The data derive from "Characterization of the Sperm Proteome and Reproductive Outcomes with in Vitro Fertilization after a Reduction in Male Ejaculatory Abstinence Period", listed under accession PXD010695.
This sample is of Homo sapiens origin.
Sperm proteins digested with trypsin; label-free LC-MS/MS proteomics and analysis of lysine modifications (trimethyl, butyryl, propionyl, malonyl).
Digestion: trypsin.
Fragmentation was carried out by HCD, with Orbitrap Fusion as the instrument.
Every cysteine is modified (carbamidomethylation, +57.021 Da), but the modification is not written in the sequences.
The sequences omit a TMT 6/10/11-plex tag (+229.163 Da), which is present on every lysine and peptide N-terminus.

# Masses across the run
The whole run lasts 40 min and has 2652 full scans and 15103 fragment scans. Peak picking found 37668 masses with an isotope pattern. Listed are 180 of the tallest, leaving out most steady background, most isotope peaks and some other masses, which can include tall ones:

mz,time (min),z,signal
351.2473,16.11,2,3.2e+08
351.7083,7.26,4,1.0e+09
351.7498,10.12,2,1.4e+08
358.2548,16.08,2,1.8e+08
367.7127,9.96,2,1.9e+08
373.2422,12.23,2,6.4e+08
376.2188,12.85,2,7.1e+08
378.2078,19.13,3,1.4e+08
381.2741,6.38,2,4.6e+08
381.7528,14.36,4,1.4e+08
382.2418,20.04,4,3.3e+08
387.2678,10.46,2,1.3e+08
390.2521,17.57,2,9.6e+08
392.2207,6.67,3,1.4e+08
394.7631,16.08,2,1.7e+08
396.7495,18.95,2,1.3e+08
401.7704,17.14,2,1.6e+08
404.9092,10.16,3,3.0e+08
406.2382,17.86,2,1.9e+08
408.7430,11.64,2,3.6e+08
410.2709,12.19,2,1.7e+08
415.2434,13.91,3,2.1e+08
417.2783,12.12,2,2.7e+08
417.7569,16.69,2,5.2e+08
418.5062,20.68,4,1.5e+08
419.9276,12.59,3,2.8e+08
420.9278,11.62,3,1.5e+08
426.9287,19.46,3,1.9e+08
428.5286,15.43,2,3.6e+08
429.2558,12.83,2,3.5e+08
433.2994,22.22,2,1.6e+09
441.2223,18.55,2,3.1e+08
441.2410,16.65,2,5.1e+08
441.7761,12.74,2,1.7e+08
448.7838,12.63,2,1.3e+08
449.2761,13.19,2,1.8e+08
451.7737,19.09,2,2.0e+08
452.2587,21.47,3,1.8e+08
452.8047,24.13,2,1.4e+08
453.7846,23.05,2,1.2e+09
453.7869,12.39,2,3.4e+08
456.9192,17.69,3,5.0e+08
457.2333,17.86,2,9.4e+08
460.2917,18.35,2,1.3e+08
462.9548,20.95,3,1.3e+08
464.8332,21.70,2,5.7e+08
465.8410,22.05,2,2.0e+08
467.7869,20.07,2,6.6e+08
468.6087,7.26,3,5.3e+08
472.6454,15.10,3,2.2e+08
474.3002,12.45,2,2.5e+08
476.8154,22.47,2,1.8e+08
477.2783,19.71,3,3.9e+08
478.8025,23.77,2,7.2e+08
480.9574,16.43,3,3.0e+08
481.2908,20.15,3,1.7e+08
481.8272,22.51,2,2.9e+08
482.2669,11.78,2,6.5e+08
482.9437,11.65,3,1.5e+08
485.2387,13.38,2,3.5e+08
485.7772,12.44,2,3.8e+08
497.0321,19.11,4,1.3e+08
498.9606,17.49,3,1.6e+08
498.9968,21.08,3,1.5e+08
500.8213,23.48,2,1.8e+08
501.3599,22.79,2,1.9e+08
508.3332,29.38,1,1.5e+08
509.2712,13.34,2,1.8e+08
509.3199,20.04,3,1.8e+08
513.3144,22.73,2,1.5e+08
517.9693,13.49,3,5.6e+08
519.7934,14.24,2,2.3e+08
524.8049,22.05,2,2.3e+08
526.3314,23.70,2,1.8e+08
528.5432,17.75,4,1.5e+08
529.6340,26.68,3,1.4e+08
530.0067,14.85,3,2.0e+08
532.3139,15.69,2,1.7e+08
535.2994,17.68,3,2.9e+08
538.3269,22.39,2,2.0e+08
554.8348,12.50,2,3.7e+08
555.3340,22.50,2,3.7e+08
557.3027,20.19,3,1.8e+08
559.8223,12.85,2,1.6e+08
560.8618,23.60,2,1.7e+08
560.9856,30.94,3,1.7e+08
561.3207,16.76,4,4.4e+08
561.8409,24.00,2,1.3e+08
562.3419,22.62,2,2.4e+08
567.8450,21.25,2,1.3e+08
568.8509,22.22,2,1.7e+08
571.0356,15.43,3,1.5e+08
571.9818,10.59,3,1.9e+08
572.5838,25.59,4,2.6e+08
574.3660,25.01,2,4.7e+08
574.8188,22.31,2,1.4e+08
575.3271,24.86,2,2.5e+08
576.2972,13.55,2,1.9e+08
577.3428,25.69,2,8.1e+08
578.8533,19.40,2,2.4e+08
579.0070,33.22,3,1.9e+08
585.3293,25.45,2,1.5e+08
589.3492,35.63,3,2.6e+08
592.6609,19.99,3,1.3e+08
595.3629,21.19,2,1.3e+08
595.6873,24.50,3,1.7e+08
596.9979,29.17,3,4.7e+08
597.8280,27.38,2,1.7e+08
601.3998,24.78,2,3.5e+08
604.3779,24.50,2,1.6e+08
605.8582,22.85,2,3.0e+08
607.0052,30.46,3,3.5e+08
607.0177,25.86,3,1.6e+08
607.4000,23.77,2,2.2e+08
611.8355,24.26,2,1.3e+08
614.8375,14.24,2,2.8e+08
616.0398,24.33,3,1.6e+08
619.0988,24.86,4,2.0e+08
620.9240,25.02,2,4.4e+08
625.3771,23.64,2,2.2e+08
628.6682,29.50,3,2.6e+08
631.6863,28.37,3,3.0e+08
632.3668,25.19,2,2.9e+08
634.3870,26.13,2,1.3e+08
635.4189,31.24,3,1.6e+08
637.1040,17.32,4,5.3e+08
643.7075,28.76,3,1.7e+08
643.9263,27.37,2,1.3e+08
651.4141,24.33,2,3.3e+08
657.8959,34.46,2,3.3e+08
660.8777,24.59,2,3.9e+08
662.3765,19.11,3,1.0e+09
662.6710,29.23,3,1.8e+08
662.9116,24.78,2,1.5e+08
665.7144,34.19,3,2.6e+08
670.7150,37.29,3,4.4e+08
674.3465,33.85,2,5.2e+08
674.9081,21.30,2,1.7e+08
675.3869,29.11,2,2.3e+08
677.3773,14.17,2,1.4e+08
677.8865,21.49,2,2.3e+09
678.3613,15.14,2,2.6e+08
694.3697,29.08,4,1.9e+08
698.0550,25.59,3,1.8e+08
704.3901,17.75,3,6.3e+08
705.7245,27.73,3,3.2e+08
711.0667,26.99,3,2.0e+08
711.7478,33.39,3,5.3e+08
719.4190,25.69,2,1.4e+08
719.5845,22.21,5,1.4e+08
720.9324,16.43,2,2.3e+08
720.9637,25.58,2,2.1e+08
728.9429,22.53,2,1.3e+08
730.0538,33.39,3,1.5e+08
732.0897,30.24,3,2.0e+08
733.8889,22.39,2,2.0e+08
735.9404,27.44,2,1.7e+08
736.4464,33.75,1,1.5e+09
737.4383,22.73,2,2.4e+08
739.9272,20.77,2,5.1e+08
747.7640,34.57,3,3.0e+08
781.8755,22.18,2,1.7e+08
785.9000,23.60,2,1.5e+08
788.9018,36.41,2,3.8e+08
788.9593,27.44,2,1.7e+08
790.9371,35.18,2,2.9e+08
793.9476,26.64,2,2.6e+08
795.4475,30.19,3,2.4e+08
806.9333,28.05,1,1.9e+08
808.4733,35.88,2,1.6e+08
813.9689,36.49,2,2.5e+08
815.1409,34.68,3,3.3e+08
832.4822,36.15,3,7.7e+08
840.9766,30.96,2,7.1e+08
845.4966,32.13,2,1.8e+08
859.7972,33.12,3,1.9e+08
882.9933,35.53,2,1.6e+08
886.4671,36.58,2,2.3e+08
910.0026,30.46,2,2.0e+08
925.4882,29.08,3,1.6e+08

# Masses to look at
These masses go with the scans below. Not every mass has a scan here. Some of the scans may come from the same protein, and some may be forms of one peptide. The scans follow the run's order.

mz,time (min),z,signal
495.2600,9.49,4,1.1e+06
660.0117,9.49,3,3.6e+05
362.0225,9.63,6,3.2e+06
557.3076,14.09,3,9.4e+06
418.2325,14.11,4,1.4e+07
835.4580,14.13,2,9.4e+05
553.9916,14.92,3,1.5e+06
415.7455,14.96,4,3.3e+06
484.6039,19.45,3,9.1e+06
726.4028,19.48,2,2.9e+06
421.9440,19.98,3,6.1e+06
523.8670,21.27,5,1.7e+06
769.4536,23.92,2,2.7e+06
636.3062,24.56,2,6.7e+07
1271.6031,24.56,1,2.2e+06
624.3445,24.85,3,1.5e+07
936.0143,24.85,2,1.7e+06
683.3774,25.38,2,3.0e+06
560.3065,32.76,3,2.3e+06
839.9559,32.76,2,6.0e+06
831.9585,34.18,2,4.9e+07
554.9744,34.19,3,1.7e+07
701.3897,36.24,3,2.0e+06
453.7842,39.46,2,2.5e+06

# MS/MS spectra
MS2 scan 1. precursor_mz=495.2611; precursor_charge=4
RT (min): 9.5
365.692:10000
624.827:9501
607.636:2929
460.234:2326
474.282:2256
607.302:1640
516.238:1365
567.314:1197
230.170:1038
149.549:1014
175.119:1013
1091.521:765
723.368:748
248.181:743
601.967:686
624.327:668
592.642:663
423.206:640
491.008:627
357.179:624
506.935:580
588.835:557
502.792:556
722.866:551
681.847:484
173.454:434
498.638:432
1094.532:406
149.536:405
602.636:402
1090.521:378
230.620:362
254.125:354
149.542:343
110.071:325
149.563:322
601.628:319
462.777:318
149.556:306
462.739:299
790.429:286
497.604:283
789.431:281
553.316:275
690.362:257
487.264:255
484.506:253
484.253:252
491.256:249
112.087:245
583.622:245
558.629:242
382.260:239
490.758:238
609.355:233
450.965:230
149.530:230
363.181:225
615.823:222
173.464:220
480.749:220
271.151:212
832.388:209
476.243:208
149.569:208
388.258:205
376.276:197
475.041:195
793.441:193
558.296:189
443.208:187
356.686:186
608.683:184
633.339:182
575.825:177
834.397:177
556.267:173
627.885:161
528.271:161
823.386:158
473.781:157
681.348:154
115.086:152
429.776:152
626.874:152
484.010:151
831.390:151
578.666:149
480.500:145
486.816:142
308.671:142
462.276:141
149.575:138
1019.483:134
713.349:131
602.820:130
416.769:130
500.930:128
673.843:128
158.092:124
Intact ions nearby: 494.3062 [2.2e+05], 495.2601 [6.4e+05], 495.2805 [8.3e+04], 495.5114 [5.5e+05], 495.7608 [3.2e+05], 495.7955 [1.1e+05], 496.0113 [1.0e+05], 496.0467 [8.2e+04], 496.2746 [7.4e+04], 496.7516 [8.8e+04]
ID: STKGDGEDNRPGMR [99%]
From: Muskelin (MKLN1, Q9UL63)
Fragment assignments: 112.087 = imm(R-NH3) | 158.092 = y1-NH3 | 175.119 = y1 | 230.170 = cleaved tag | 230.620 = y4^2 | 271.151 = internal-NR | 308.671 = y5^2 | 357.179 = y6-NH3^2 | 363.181 = y3 | 365.692 = y6^2 | 388.258 = b3^2 | 416.769 = b4^2 | 423.206 = y7^2 | 443.208 = y4-NH3 | 460.234 = y4 | 474.282 = b5^2 | 490.758 = p-H2O^4 | 491.008 = p-NH3^4 | 491.256 = p-NH3^4+i | 502.792 = b6^2 | 506.935 = b10^3 | 516.238 = y9^2 | 558.296 = b12^3 | 558.629 = b12^3+i | 567.314 = b7^2 | 601.967 = b13^3 | 615.823 = b8-H2O^2 | 624.827 = b8^2 | 681.847 = b9^2 | 713.349 = y6-NH3

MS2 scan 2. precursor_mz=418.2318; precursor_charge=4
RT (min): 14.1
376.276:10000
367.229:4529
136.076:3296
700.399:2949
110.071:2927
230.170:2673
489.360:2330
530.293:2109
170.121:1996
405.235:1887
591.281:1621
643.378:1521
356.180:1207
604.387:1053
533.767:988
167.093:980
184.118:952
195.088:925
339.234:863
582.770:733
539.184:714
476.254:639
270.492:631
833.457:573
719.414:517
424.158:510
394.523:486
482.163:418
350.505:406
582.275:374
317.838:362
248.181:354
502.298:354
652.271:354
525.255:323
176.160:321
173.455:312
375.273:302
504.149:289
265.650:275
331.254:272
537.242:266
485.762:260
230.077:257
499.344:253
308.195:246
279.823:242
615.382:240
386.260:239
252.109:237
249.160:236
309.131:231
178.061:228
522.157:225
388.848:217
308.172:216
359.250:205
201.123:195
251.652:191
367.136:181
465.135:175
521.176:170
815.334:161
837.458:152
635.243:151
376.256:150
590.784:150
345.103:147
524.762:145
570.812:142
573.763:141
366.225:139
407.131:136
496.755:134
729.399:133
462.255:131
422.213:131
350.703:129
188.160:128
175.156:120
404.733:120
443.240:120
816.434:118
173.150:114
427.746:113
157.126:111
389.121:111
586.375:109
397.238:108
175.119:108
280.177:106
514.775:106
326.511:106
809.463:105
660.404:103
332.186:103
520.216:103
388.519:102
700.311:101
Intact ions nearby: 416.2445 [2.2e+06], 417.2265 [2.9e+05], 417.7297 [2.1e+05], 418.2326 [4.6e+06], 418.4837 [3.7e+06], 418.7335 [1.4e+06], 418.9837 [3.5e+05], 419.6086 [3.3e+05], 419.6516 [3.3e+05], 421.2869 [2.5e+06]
ID: HYLGHNDDIK [99%]
From: Echinoderm microtubule-associated protein-like 2 (EML2, O95834)
Fragment assignments: 110.071 = imm(H) | 136.076 = imm(Y) | 167.093 = internal-GH-CO | 184.118 = b1^2 | 195.088 = internal-GH | 230.077 = internal-ND | 230.170 = cleaved tag | 252.109 = internal-HN | 265.650 = b2^2 | 279.823 = b5^3 | 308.172 = internal-LGH | 309.131 = internal-GHN | 317.838 = b6^3 | 339.234 = a1 | 345.103 = internal-NDD | 350.703 = b4^2 | 356.180 = b7^3 | 359.250 = y1-NH3 | 367.136 = internal-HND | 367.229 = b1 | 376.276 = y1 | 394.523 = b8^3 | 422.213 = internal-LGHN | 424.158 = internal-GHND | 476.254 = b6^2 | 482.163 = internal-HNDD | 485.762 = y6^2 | 489.360 = y2 | 502.298 = a2 | 524.762 = b7-H2O^2 | 525.255 = b7-NH3^2 | 530.293 = b2 | 533.767 = b7^2 | 570.812 = y8^2 | 582.275 = b8-H2O^2 | 582.770 = b8-NH3^2 | 586.375 = y3-H2O | 591.281 = b8^2 | 604.387 = y3 | 615.382 = a3 | 643.378 = b3 | 700.399 = b4 | 719.414 = y4 | 809.463 = a5 | 816.434 = y5-NH3 | 833.457 = y5 | 837.458 = b5

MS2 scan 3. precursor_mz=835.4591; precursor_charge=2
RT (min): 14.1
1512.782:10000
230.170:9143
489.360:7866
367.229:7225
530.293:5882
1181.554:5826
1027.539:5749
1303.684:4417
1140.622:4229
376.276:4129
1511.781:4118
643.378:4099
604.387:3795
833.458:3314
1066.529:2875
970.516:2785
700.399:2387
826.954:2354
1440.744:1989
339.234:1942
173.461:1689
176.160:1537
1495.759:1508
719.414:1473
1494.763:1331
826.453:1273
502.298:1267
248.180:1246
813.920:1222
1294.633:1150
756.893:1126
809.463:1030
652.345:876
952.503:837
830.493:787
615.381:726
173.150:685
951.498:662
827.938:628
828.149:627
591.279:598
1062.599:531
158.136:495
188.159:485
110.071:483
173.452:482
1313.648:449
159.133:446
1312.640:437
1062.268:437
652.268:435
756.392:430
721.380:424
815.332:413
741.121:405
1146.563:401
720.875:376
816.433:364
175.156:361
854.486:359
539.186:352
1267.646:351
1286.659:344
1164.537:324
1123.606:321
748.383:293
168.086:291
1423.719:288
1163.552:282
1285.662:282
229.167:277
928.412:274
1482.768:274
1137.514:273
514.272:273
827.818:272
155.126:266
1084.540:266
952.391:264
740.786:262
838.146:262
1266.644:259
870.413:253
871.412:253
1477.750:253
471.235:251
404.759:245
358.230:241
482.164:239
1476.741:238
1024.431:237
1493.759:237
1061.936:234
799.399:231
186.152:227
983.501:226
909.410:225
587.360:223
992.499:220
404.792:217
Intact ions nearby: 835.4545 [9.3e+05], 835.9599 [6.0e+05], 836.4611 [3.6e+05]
The same neutral mass as scan 2, at another charge and at about the same time. Shared peaks include that scan's b3, b4, b8^2, y1, y2, y3, y4 and y5.
ID: HYLGHNDDIK [99%]
From: Echinoderm microtubule-associated protein-like 2 (EML2, O95834)
Fragment assignments: 110.071 = imm(H) | 230.170 = cleaved tag | 339.234 = a1 | 367.229 = b1 | 376.276 = y1 | 471.235 = internal-YLGH | 482.164 = internal-HNDD | 489.360 = y2 | 502.298 = a2 | 514.272 = y7^2 | 530.293 = b2 | 587.360 = y3-NH3 | 591.279 = b8^2 | 604.387 = y3 | 615.381 = a3 | 643.378 = b3 | 652.345 = y9^2 | 700.399 = b4 | 719.414 = y4 | 816.433 = y5-NH3 | 826.453 = p-H2O^2 | 826.954 = p-H2O^2+i | 833.458 = y5 | 951.498 = b6 | 952.503 = y6-H2O | 970.516 = y6 | 1027.539 = y7 | 1066.529 = b7 | 1140.622 = y8 | 1163.552 = b8-H2O | 1164.537 = b8-NH3 | 1181.554 = b8 | 1266.644 = a9 | 1267.646 = a9+i | 1286.659 = y9-NH3 | 1294.633 = b9 | 1303.684 = y9

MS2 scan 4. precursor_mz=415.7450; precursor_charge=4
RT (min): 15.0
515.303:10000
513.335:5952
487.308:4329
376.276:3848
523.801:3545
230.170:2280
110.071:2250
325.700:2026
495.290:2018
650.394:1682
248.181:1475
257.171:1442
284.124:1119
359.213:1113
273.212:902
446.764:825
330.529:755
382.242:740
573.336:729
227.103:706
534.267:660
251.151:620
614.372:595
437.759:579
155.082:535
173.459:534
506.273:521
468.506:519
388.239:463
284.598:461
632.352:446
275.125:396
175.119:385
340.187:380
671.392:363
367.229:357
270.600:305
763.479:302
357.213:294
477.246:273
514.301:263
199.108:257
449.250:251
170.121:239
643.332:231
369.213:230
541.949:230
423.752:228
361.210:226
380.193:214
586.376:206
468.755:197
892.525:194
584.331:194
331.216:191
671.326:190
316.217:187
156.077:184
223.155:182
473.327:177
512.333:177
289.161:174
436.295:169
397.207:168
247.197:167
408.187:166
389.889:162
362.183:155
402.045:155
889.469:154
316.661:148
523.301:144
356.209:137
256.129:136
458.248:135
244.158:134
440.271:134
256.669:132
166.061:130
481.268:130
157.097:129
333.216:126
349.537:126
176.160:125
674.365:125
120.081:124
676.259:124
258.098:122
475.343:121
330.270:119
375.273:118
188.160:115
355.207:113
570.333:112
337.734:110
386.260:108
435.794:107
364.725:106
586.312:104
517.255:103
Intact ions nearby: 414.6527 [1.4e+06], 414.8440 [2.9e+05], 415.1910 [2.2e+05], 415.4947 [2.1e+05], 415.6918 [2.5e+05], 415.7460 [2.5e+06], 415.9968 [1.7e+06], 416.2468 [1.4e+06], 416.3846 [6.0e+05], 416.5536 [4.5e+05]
ID: EGVVGPELHHK [99%]
From: Plectin (PLEC, Q15149)
Fragment assignments: 110.071 = imm(H) | 155.082 = internal-GP | 157.097 = internal-GV | 199.108 = internal-PE-CO | 223.155 = internal-LH-CO | 227.103 = internal-PE | 230.170 = cleaved tag | 251.151 = internal-LH | 257.171 = y2^2 | 275.125 = internal-HH | 284.124 = internal-GPE | 325.700 = y3^2 | 330.529 = y6^3 | 331.216 = a1 | 340.187 = internal-PEL | 349.537 = y7^3 | 359.213 = b1 | 362.183 = internal-ELH-H2O | 376.276 = y1 | 380.193 = internal-ELH | 382.242 = y4^2 | 388.239 = a2 | 397.207 = internal-GPEL | 437.759 = y5-H2O^2 | 446.764 = y5^2 | 477.246 = internal-PELH | 487.308 = a3 | 495.290 = y6^2 | 513.335 = y2 | 515.303 = b3 | 517.255 = internal-ELHH | 523.801 = y7^2 | 573.336 = y8^2 | 586.376 = a4 | 614.372 = b4 | 650.394 = y3 | 671.392 = b5 | 763.479 = y4 | 892.525 = y5

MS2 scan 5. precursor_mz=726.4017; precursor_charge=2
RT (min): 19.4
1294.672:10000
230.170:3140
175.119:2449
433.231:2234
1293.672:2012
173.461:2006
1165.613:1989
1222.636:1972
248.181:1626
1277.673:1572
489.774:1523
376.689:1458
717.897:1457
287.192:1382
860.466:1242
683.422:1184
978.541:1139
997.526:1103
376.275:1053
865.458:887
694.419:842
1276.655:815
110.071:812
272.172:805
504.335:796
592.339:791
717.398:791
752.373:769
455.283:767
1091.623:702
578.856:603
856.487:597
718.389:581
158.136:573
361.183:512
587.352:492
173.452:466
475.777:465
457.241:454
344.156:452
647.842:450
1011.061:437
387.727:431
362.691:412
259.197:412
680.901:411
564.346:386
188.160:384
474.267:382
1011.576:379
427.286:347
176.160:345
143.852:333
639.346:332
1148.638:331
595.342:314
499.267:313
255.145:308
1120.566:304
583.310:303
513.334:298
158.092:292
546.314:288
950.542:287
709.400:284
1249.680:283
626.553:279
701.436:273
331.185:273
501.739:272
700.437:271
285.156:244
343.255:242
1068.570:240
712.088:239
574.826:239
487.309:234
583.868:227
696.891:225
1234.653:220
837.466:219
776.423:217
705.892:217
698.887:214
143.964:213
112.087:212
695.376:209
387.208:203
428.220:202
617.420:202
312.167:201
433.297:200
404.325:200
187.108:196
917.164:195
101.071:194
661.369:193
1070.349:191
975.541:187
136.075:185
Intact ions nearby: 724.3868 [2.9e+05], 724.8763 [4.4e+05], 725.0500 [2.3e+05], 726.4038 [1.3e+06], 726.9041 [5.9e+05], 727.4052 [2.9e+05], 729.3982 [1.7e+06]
ID: GPAHCLLLGER [99%]
From: Nicotinate-nucleotide pyrophosphorylase [carboxylating] (QPRT, Q15274)
Fragment assignments: 110.071 = imm(H) | 112.087 = imm(R-NH3) | 158.092 = y1-NH3 | 175.119 = y1 | 230.170 = cleaved tag | 259.197 = a1 | 287.192 = b1 | 344.156 = y3-NH3 | 361.183 = y3 | 376.689 = b5^2 | 387.208 = internal-CLL | 427.286 = a3 | 433.231 = b6^2 | 455.283 = b3 | 457.241 = y4-NH3 | 474.267 = y4 | 489.774 = b7^2 | 499.267 = y8^2 | 546.314 = b8^2 | 564.346 = a4 | 574.826 = b9^2 | 583.310 = y10^2 | 587.352 = y5 | 592.339 = b4 | 639.346 = b10^2 | 700.437 = y6 | 717.398 = p-H2O^2 | 717.897 = p-NH3^2 | 752.373 = b5 | 837.466 = a6 | 860.466 = y7 | 865.458 = b6 | 950.542 = a7 | 978.541 = b7 | 997.526 = y8 | 1068.570 = y9 | 1091.623 = b8 | 1148.638 = b9 | 1165.613 = y10

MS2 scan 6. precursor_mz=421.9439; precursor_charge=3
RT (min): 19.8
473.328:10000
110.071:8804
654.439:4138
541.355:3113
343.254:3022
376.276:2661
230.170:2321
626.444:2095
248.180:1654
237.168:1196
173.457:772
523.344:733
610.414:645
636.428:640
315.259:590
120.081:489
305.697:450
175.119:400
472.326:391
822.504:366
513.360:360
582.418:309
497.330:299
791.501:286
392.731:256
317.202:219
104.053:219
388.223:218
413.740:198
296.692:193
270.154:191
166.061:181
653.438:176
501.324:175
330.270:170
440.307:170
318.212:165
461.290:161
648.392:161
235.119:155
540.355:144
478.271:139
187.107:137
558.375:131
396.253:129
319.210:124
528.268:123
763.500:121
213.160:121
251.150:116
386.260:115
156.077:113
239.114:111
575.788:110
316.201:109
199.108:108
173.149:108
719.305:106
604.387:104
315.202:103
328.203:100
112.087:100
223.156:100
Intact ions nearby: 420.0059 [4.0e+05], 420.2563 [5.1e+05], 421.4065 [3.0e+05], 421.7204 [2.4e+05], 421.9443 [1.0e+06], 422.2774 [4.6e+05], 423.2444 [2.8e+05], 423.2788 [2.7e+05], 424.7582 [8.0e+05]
ID: LPTLHPK [99%]
From: Protein SPMIP1 (SPMIP1, A0A1B0GUX0)
Fragment assignments: 110.071 = imm(H) | 199.108 = internal-PT | 223.156 = internal-LH-CO | 230.170 = cleaved tag | 235.119 = internal-HP | 237.168 = y2^2 | 251.150 = internal-LH | 305.697 = y3^2 | 315.259 = a1 | 343.254 = b1 | 376.276 = y1 | 396.253 = b5^2 | 440.307 = b2 | 461.290 = y6^2 | 473.328 = y2 | 513.360 = a3 | 523.344 = b3-H2O | 541.355 = b3 | 626.444 = a4 | 636.428 = b4-H2O | 654.439 = b4 | 763.500 = a5 | 791.501 = b5

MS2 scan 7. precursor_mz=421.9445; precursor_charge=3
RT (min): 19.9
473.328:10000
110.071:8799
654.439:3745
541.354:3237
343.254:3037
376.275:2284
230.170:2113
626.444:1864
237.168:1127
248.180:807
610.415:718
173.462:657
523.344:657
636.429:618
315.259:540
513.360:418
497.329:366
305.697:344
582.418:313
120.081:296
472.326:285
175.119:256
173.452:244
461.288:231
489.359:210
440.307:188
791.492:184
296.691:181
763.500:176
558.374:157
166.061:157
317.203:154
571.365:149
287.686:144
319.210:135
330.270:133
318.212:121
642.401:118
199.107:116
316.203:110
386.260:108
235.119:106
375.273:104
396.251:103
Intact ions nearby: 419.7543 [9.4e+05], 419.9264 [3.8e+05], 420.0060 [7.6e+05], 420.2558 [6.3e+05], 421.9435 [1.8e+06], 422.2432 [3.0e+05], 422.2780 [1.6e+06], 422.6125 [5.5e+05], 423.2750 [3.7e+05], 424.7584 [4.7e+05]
The same precursor as scan 6 and at about the same time. The peaks in common include that scan's b4, b5, b5^2, y1, y2, y2^2, y3^2 and y6^2.
ID: LPTLHPK [99%]
From: Protein SPMIP1 (SPMIP1, A0A1B0GUX0)
Fragment assignments: 110.071 = imm(H) | 199.107 = internal-PT | 230.170 = cleaved tag | 235.119 = internal-HP | 237.168 = y2^2 | 305.697 = y3^2 | 315.259 = a1 | 343.254 = b1 | 376.275 = y1 | 396.251 = b5^2 | 440.307 = b2 | 461.288 = y6^2 | 473.328 = y2 | 513.360 = a3 | 523.344 = b3-H2O | 541.354 = b3 | 626.444 = a4 | 636.429 = b4-H2O | 654.439 = b4 | 763.500 = a5 | 791.492 = b5

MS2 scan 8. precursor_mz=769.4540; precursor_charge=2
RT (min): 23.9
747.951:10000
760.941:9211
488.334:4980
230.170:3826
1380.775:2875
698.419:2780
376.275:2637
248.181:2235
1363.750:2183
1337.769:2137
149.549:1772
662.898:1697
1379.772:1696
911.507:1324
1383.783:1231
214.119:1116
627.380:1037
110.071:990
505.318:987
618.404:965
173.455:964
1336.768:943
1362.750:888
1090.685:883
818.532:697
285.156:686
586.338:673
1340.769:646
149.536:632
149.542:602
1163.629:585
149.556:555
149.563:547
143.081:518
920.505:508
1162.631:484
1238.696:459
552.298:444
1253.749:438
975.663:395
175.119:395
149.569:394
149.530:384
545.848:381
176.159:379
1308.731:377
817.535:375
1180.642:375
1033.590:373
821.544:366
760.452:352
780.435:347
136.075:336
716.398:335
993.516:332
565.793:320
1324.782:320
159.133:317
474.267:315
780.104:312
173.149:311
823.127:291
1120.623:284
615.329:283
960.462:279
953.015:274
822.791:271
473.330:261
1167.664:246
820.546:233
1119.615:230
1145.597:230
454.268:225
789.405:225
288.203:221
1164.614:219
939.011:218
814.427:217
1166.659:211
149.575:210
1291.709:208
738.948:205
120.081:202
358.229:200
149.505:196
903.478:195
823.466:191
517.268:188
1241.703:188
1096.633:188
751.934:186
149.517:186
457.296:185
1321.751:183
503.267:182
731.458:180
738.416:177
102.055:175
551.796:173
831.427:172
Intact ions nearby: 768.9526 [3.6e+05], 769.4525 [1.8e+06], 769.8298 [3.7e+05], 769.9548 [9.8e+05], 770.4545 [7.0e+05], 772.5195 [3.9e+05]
ID: no peptide assigned

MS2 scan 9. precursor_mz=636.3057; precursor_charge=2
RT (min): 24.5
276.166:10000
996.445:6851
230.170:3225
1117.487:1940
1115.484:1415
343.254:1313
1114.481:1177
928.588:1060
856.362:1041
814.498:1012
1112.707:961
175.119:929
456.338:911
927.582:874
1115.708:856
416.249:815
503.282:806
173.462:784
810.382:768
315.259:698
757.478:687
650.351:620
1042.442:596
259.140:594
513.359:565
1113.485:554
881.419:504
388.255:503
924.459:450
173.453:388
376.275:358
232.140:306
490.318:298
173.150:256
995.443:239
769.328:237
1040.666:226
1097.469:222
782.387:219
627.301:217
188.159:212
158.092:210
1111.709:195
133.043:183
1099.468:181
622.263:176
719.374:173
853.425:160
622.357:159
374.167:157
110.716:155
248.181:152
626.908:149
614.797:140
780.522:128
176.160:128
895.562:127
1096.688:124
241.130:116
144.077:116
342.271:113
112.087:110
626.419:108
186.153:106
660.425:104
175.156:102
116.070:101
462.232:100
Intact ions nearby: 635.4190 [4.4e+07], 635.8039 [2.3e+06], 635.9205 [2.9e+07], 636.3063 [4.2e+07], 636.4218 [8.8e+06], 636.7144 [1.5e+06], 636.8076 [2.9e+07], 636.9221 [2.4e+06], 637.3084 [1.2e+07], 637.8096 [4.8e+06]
ID: WSFCADTR [99%]
From: Epididymal sperm-binding protein 1 (ELSPBP1, Q96BH3)
Fragment assignments: 112.087 = imm(R-NH3) | 133.043 = imm(C(cam)) | 158.092 = y1-NH3 | 175.119 = y1 | 230.170 = cleaved tag | 259.140 = y2-NH3 | 276.166 = y2 | 374.167 = y3-NH3 | 388.255 = a1 | 416.249 = b1 | 462.232 = y4 | 503.282 = b2 | 622.263 = y5 | 622.357 = a3 | 627.301 = p-H2O^2 | 650.351 = b3 | 769.328 = y6 | 782.387 = a4 | 810.382 = b4 | 853.425 = a5 | 856.362 = y7 | 881.419 = b5 | 996.445 = b6
Likely interfering peptide: ILGPGLNK, 2+, precursor 635.42. Ions: 376.275 = y1 | 456.338 = b2 | 490.318 = y2 | 513.359 = b3 | 660.425 = y4 | 757.478 = y5 | 780.522 = b6 | 814.498 = y6 | 927.582 = y7

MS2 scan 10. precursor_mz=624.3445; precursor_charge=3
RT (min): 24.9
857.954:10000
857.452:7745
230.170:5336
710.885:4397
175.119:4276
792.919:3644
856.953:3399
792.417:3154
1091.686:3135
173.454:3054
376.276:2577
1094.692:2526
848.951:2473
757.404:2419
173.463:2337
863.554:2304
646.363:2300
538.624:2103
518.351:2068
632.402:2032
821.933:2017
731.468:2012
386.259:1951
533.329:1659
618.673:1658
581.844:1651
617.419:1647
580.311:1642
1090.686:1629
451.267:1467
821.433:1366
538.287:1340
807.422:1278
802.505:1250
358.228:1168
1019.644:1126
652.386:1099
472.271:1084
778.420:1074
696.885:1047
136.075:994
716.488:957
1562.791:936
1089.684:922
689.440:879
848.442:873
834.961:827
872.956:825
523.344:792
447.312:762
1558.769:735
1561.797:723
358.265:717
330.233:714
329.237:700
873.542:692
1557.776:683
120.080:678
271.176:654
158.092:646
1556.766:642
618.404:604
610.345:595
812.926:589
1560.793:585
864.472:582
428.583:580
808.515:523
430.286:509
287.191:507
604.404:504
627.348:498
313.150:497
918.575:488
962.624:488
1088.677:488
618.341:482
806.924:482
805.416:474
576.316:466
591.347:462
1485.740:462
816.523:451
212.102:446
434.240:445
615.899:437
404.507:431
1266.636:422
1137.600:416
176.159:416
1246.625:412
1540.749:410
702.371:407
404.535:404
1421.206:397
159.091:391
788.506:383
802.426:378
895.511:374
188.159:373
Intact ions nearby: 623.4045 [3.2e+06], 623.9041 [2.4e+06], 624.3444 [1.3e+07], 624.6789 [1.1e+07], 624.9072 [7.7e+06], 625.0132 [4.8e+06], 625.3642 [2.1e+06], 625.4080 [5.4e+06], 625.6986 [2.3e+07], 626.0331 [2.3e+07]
ID: QNFWKEEYLR [99%]
From: Protein SPMIP1 (SPMIP1, A0A1B0GUX0)
Fragment assignments: 120.080 = imm(F) | 136.075 = imm(Y) | 158.092 = y1-NH3 | 159.091 = imm(W) | 175.119 = y1 | 230.170 = cleaved tag | 271.176 = y2-NH3 | 330.233 = a1 | 358.228 = b1 | 434.240 = y3-NH3 | 451.267 = y3 | 472.271 = b2 | 580.311 = y4 | 581.844 = b5^2 | 591.347 = a3 | 618.341 = p-H2O^3 | 618.673 = p-NH3^3 | 646.363 = b6^2 | 702.371 = b7-NH3^2 | 710.885 = b7^2 | 757.404 = y9^2 | 792.417 = b8^2 | 792.919 = b8^2+i | 802.426 = internal-WKEE | 805.416 = b4 | 848.951 = b9^2
Likely interfering peptide: GVFVVAAK, 2+, precursor 624.91. Ions: 376.276 = y1 | 386.259 = b2 | 447.312 = y2 | 518.351 = y3 | 533.329 = b3 | 617.419 = y4 | 716.488 = y5 | 731.468 = b5 | 802.505 = b6 | 863.554 = y6 | 873.542 = b7 | 962.624 = y7

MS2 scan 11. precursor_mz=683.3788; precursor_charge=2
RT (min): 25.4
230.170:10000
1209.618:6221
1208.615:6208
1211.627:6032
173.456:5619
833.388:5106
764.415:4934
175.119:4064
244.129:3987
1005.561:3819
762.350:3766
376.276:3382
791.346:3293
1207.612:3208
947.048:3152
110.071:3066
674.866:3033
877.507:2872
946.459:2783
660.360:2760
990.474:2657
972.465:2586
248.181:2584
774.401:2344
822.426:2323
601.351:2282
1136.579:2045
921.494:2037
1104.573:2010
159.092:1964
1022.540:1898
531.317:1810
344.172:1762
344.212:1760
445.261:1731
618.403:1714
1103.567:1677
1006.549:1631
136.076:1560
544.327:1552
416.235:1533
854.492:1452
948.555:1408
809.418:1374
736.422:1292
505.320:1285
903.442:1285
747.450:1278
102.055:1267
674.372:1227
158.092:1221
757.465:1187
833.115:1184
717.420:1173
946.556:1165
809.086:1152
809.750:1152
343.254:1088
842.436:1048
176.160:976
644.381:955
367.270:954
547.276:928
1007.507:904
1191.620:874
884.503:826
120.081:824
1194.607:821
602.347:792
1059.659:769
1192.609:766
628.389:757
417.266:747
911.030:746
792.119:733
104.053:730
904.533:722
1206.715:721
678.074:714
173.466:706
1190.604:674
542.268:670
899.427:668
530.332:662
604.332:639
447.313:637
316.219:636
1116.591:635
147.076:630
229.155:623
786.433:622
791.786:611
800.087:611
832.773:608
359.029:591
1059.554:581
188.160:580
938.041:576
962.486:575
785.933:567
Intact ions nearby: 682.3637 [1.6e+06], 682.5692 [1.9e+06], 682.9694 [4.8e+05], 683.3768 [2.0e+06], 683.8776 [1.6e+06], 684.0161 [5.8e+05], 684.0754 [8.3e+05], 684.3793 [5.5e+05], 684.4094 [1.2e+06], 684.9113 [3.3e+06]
ID: NTVGYLQWR [99%]
From: DnaJ homolog subfamily C member 11 (DNAJC11, Q9NVH1)
Fragment assignments: 136.076 = imm(Y) | 158.092 = y1-NH3 | 159.092 = imm(W) | 175.119 = y1 | 230.170 = cleaved tag | 316.219 = a1 | 344.172 = y2-NH3 | 344.212 = b1 | 417.266 = a2 | 445.261 = b2 | 544.327 = b3 | 601.351 = b4 | 602.347 = y4 | 674.372 = p-H2O^2 | 674.866 = p-NH3^2 | 736.422 = a5 | 764.415 = b5 | 822.426 = y6 | 877.507 = b6 | 921.494 = y7 | 1005.561 = b7 | 1022.540 = y8
Likely interfering peptide: ITAEIFSPNDKK, 3+, precursor 684.08. Ions: 376.276 = y1 | 644.381 = b4 | 757.465 = b5 | 904.533 = b6 | 1059.659 = y5

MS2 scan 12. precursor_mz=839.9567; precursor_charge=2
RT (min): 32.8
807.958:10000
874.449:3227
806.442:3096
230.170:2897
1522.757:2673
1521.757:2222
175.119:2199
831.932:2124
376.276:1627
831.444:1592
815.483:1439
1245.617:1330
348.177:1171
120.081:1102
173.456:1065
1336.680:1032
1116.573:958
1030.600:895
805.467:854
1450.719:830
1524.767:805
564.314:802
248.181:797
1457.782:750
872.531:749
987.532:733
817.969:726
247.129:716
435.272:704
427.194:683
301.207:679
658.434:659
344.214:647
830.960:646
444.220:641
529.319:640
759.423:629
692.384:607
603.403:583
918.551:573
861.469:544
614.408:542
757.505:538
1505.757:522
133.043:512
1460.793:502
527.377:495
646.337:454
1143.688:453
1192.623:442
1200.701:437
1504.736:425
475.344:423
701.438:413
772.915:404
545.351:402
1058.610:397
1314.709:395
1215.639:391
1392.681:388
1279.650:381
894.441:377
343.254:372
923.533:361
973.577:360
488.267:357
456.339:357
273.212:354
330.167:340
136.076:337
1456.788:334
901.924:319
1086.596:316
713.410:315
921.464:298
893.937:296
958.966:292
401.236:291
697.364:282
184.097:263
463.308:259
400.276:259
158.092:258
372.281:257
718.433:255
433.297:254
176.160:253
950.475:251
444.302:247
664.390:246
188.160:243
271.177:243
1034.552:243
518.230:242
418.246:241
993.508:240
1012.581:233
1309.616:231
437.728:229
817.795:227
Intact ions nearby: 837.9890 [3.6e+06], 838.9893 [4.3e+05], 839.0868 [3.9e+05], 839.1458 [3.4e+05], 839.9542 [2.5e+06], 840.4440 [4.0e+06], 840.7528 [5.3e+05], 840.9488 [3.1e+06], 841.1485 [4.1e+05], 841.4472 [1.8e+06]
ID: AVEYLLM(+15.99)GIPGDR [99%]
From: UV excision repair protein RAD23 homolog B (RAD23B, P54727)
Fragment assignments: 136.076 = imm(Y) | 158.092 = y1-NH3 | 175.119 = y1 | 230.170 = cleaved tag | 273.212 = a1 | 301.207 = b1 | 372.281 = a2 | 400.276 = b2 | 427.194 = y4-NH3 | 437.728 = y8^2 | 444.220 = y4 | 529.319 = b3 | 664.390 = a4 | 692.384 = b4 | 697.364 = y7-CH4SO | 805.467 = b5 | 807.958 = p-CH4SO^2 | 831.444 = p-NH3^2 | 874.449 = y8 | 918.551 = b6 | 923.533 = y9-CH4SO | 987.532 = y9 | 1058.610 = b8-CH4SO | 1086.596 = y10-CH4SO | 1215.639 = y11-CH4SO | 1314.709 = y12-CH4SO
Likely interfering peptide: NGSGTLDLEEFLR, 2+, precursor 840.44. Ions: 401.236 = b2 | 435.272 = y3 | 488.267 = b3 | 564.314 = y4 | 646.337 = b5 | 759.423 = b6 | 806.442 = y6 | 921.464 = y7 | 1034.552 = y8 | 1116.573 = b9 | 1192.623 = y10 | 1245.617 = b10 | 1279.650 = y11 | 1336.680 = y12 | 1392.681 = b11

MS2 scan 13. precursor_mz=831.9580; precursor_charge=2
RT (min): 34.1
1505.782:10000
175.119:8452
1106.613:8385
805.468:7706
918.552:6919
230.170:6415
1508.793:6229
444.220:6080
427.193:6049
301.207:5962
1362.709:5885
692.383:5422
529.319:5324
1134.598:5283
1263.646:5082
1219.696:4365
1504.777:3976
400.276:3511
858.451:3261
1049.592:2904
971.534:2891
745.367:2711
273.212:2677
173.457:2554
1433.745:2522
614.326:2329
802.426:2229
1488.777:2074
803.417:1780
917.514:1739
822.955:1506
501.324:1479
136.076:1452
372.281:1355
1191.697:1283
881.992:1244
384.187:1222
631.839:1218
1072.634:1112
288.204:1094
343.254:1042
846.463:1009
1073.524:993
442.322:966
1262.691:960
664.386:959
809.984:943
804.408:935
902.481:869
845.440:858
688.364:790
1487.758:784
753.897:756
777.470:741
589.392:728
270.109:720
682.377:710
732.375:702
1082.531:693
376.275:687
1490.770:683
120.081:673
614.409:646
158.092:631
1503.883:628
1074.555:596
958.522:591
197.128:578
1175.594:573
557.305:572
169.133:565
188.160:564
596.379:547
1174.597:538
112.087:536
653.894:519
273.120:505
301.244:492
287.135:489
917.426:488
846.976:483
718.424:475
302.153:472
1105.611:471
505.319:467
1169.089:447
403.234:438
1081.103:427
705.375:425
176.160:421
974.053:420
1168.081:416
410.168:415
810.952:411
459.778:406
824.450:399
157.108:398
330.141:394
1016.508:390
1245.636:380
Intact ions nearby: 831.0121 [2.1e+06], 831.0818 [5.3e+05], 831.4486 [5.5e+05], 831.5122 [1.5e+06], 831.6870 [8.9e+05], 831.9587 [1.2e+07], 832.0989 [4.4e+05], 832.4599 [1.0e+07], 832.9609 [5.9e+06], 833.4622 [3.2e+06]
Compared with scan 12, this peptide measures about 16.00 Da lighter. The peaks in common include that scan's b1, b2, b3, b4, b5, b6, y1 and y4. Moved by the same mass: that scan's y8 to 858.451, y9 to 971.534.
ID: AVEYLLMGIPGDR [99%]
From: UV excision repair protein RAD23 homolog B (RAD23B, P54727)
Fragment assignments: 112.087 = imm(R-NH3) | 136.076 = imm(Y) | 157.108 = y1-H2O | 158.092 = y1-NH3 | 175.119 = y1 | 230.170 = cleaved tag | 270.109 = internal-PGD | 273.120 = y2-NH3 | 273.212 = a1 | 301.207 = b1 | 302.153 = internal-LMG | 330.141 = y3-NH3 | 372.281 = a2 | 400.276 = b2 | 427.193 = y4-NH3 | 444.220 = y4 | 501.324 = a3 | 529.319 = b3 | 557.305 = y5 | 614.326 = y6 | 664.386 = a4 | 692.383 = b4 | 745.367 = y7 | 777.470 = a5 | 805.468 = b5 | 822.955 = p-H2O^2 | 858.451 = y8 | 918.552 = b6 | 971.534 = y9 | 1049.592 = b7 | 1106.613 = b8 | 1134.598 = y10 | 1191.697 = a9 | 1219.696 = b9 | 1245.636 = y11-H2O | 1263.646 = y11 | 1362.709 = y12

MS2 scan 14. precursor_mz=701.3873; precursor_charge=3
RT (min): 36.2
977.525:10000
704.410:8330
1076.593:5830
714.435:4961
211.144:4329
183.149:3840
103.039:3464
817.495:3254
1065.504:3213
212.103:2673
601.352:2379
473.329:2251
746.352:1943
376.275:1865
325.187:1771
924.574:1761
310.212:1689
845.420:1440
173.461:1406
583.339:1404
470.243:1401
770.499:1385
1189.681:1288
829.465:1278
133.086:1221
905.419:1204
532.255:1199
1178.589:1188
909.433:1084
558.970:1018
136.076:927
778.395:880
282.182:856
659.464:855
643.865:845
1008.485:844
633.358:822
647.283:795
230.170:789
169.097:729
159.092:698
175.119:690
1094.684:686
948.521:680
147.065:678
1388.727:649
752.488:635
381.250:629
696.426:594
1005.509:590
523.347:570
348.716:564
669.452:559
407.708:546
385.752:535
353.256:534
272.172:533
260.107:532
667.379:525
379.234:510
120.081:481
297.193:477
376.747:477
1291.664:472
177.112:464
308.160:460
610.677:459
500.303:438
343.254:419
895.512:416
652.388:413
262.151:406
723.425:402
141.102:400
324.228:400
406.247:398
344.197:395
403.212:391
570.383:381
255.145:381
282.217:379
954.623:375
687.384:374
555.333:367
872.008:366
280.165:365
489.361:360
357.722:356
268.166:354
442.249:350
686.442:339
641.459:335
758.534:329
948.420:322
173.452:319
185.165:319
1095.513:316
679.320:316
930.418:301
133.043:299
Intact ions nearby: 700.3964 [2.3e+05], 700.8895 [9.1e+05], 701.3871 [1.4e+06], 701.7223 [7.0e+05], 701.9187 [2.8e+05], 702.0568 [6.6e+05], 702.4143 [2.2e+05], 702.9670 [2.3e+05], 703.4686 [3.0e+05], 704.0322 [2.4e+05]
ID: AQATIPLLGYVVDEMPR [99%]
From: FYVE, RhoGEF and PH domain-containing protein 4 (FGD4, Q96M96)
Fragment assignments: 136.076 = imm(Y) | 175.119 = y1 | 230.170 = cleaved tag | 255.145 = y2-NH3 | 272.172 = y2 | 324.228 = internal-IPL | 381.250 = internal-PLLG | 403.212 = y3 | 500.303 = b3 | 532.255 = y4 | 583.339 = b4-H2O | 601.352 = b4 | 647.283 = y5 | 686.442 = a5 | 696.426 = b5-H2O | 714.435 = b5 | 746.352 = y6 | 845.420 = y7 | 924.574 = b7 | 1008.485 = y8 | 1065.504 = y9 | 1094.684 = b9 | 1178.589 = y10 | 1291.664 = y11 | 1388.727 = y12

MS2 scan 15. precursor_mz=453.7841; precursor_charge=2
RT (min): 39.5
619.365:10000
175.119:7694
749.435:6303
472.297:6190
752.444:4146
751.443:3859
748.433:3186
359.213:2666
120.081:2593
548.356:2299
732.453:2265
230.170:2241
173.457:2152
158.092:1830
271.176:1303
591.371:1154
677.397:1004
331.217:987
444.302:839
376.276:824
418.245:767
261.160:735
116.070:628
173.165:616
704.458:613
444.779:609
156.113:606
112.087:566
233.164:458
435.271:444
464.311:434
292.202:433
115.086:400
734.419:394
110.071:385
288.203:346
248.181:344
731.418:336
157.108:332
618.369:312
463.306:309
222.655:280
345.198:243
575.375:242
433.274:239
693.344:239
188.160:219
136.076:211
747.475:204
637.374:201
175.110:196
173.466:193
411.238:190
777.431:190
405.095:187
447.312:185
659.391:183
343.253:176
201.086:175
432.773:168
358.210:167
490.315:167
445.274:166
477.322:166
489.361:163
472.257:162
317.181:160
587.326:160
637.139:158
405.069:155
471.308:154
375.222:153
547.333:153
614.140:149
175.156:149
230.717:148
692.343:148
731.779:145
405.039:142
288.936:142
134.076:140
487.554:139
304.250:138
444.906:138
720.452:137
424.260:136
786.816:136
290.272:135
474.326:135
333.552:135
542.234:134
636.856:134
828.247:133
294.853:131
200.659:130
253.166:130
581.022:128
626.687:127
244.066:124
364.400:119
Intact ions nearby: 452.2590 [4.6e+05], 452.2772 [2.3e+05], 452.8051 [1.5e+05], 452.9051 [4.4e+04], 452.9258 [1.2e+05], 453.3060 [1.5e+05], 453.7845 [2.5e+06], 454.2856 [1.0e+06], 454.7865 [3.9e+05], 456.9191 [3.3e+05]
ID: no reliable match

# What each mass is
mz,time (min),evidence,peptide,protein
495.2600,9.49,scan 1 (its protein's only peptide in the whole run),STKGDGEDNRPGMR,MKLN1 (rests on one peptide)
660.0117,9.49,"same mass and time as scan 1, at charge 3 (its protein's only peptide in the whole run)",STKGDGEDNRPGMR,MKLN1 (rests on one peptide)
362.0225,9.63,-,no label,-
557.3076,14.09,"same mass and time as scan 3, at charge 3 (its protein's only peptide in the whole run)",HYLGHNDDIK,EML2 (rests on one peptide)
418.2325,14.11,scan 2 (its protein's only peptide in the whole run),HYLGHNDDIK,EML2 (rests on one peptide)
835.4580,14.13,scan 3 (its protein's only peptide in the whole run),HYLGHNDDIK,EML2 (rests on one peptide)
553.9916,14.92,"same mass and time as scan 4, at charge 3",EGVVGPELHHK,PLEC
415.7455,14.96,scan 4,EGVVGPELHHK,PLEC
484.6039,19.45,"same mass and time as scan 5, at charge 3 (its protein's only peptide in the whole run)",GPAHCLLLGER,QPRT (rests on one peptide)
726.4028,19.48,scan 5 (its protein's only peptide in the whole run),GPAHCLLLGER,QPRT (rests on one peptide)
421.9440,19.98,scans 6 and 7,LPTLHPK,SPMIP1
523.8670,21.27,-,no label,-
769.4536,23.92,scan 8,no label,-
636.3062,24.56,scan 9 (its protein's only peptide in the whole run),WSFCADTR,ELSPBP1 (rests on one peptide)
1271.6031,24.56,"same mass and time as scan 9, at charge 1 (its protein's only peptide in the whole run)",WSFCADTR,ELSPBP1 (rests on one peptide)
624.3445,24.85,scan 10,QNFWKEEYLR,SPMIP1
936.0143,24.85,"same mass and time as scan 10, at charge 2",QNFWKEEYLR,SPMIP1
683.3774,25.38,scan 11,NTVGYLQWR,DNAJC11
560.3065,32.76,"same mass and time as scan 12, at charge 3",AVEYLLM(+15.99)GIPGDR,RAD23B
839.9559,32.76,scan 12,AVEYLLM(+15.99)GIPGDR,RAD23B
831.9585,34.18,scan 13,AVEYLLMGIPGDR,RAD23B
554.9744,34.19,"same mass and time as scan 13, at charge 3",AVEYLLMGIPGDR,RAD23B
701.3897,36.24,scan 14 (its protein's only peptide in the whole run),AQATIPLLGYVVDEMPR,FGD4 (rests on one peptide)
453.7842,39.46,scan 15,no label,-

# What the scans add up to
- Scans 6, 7 and 10: 2 peptides of Protein SPMIP1 (SPMIP1, A0A1B0GUX0). These scans cover residues 12-21 and 53-59 of its 176 residues.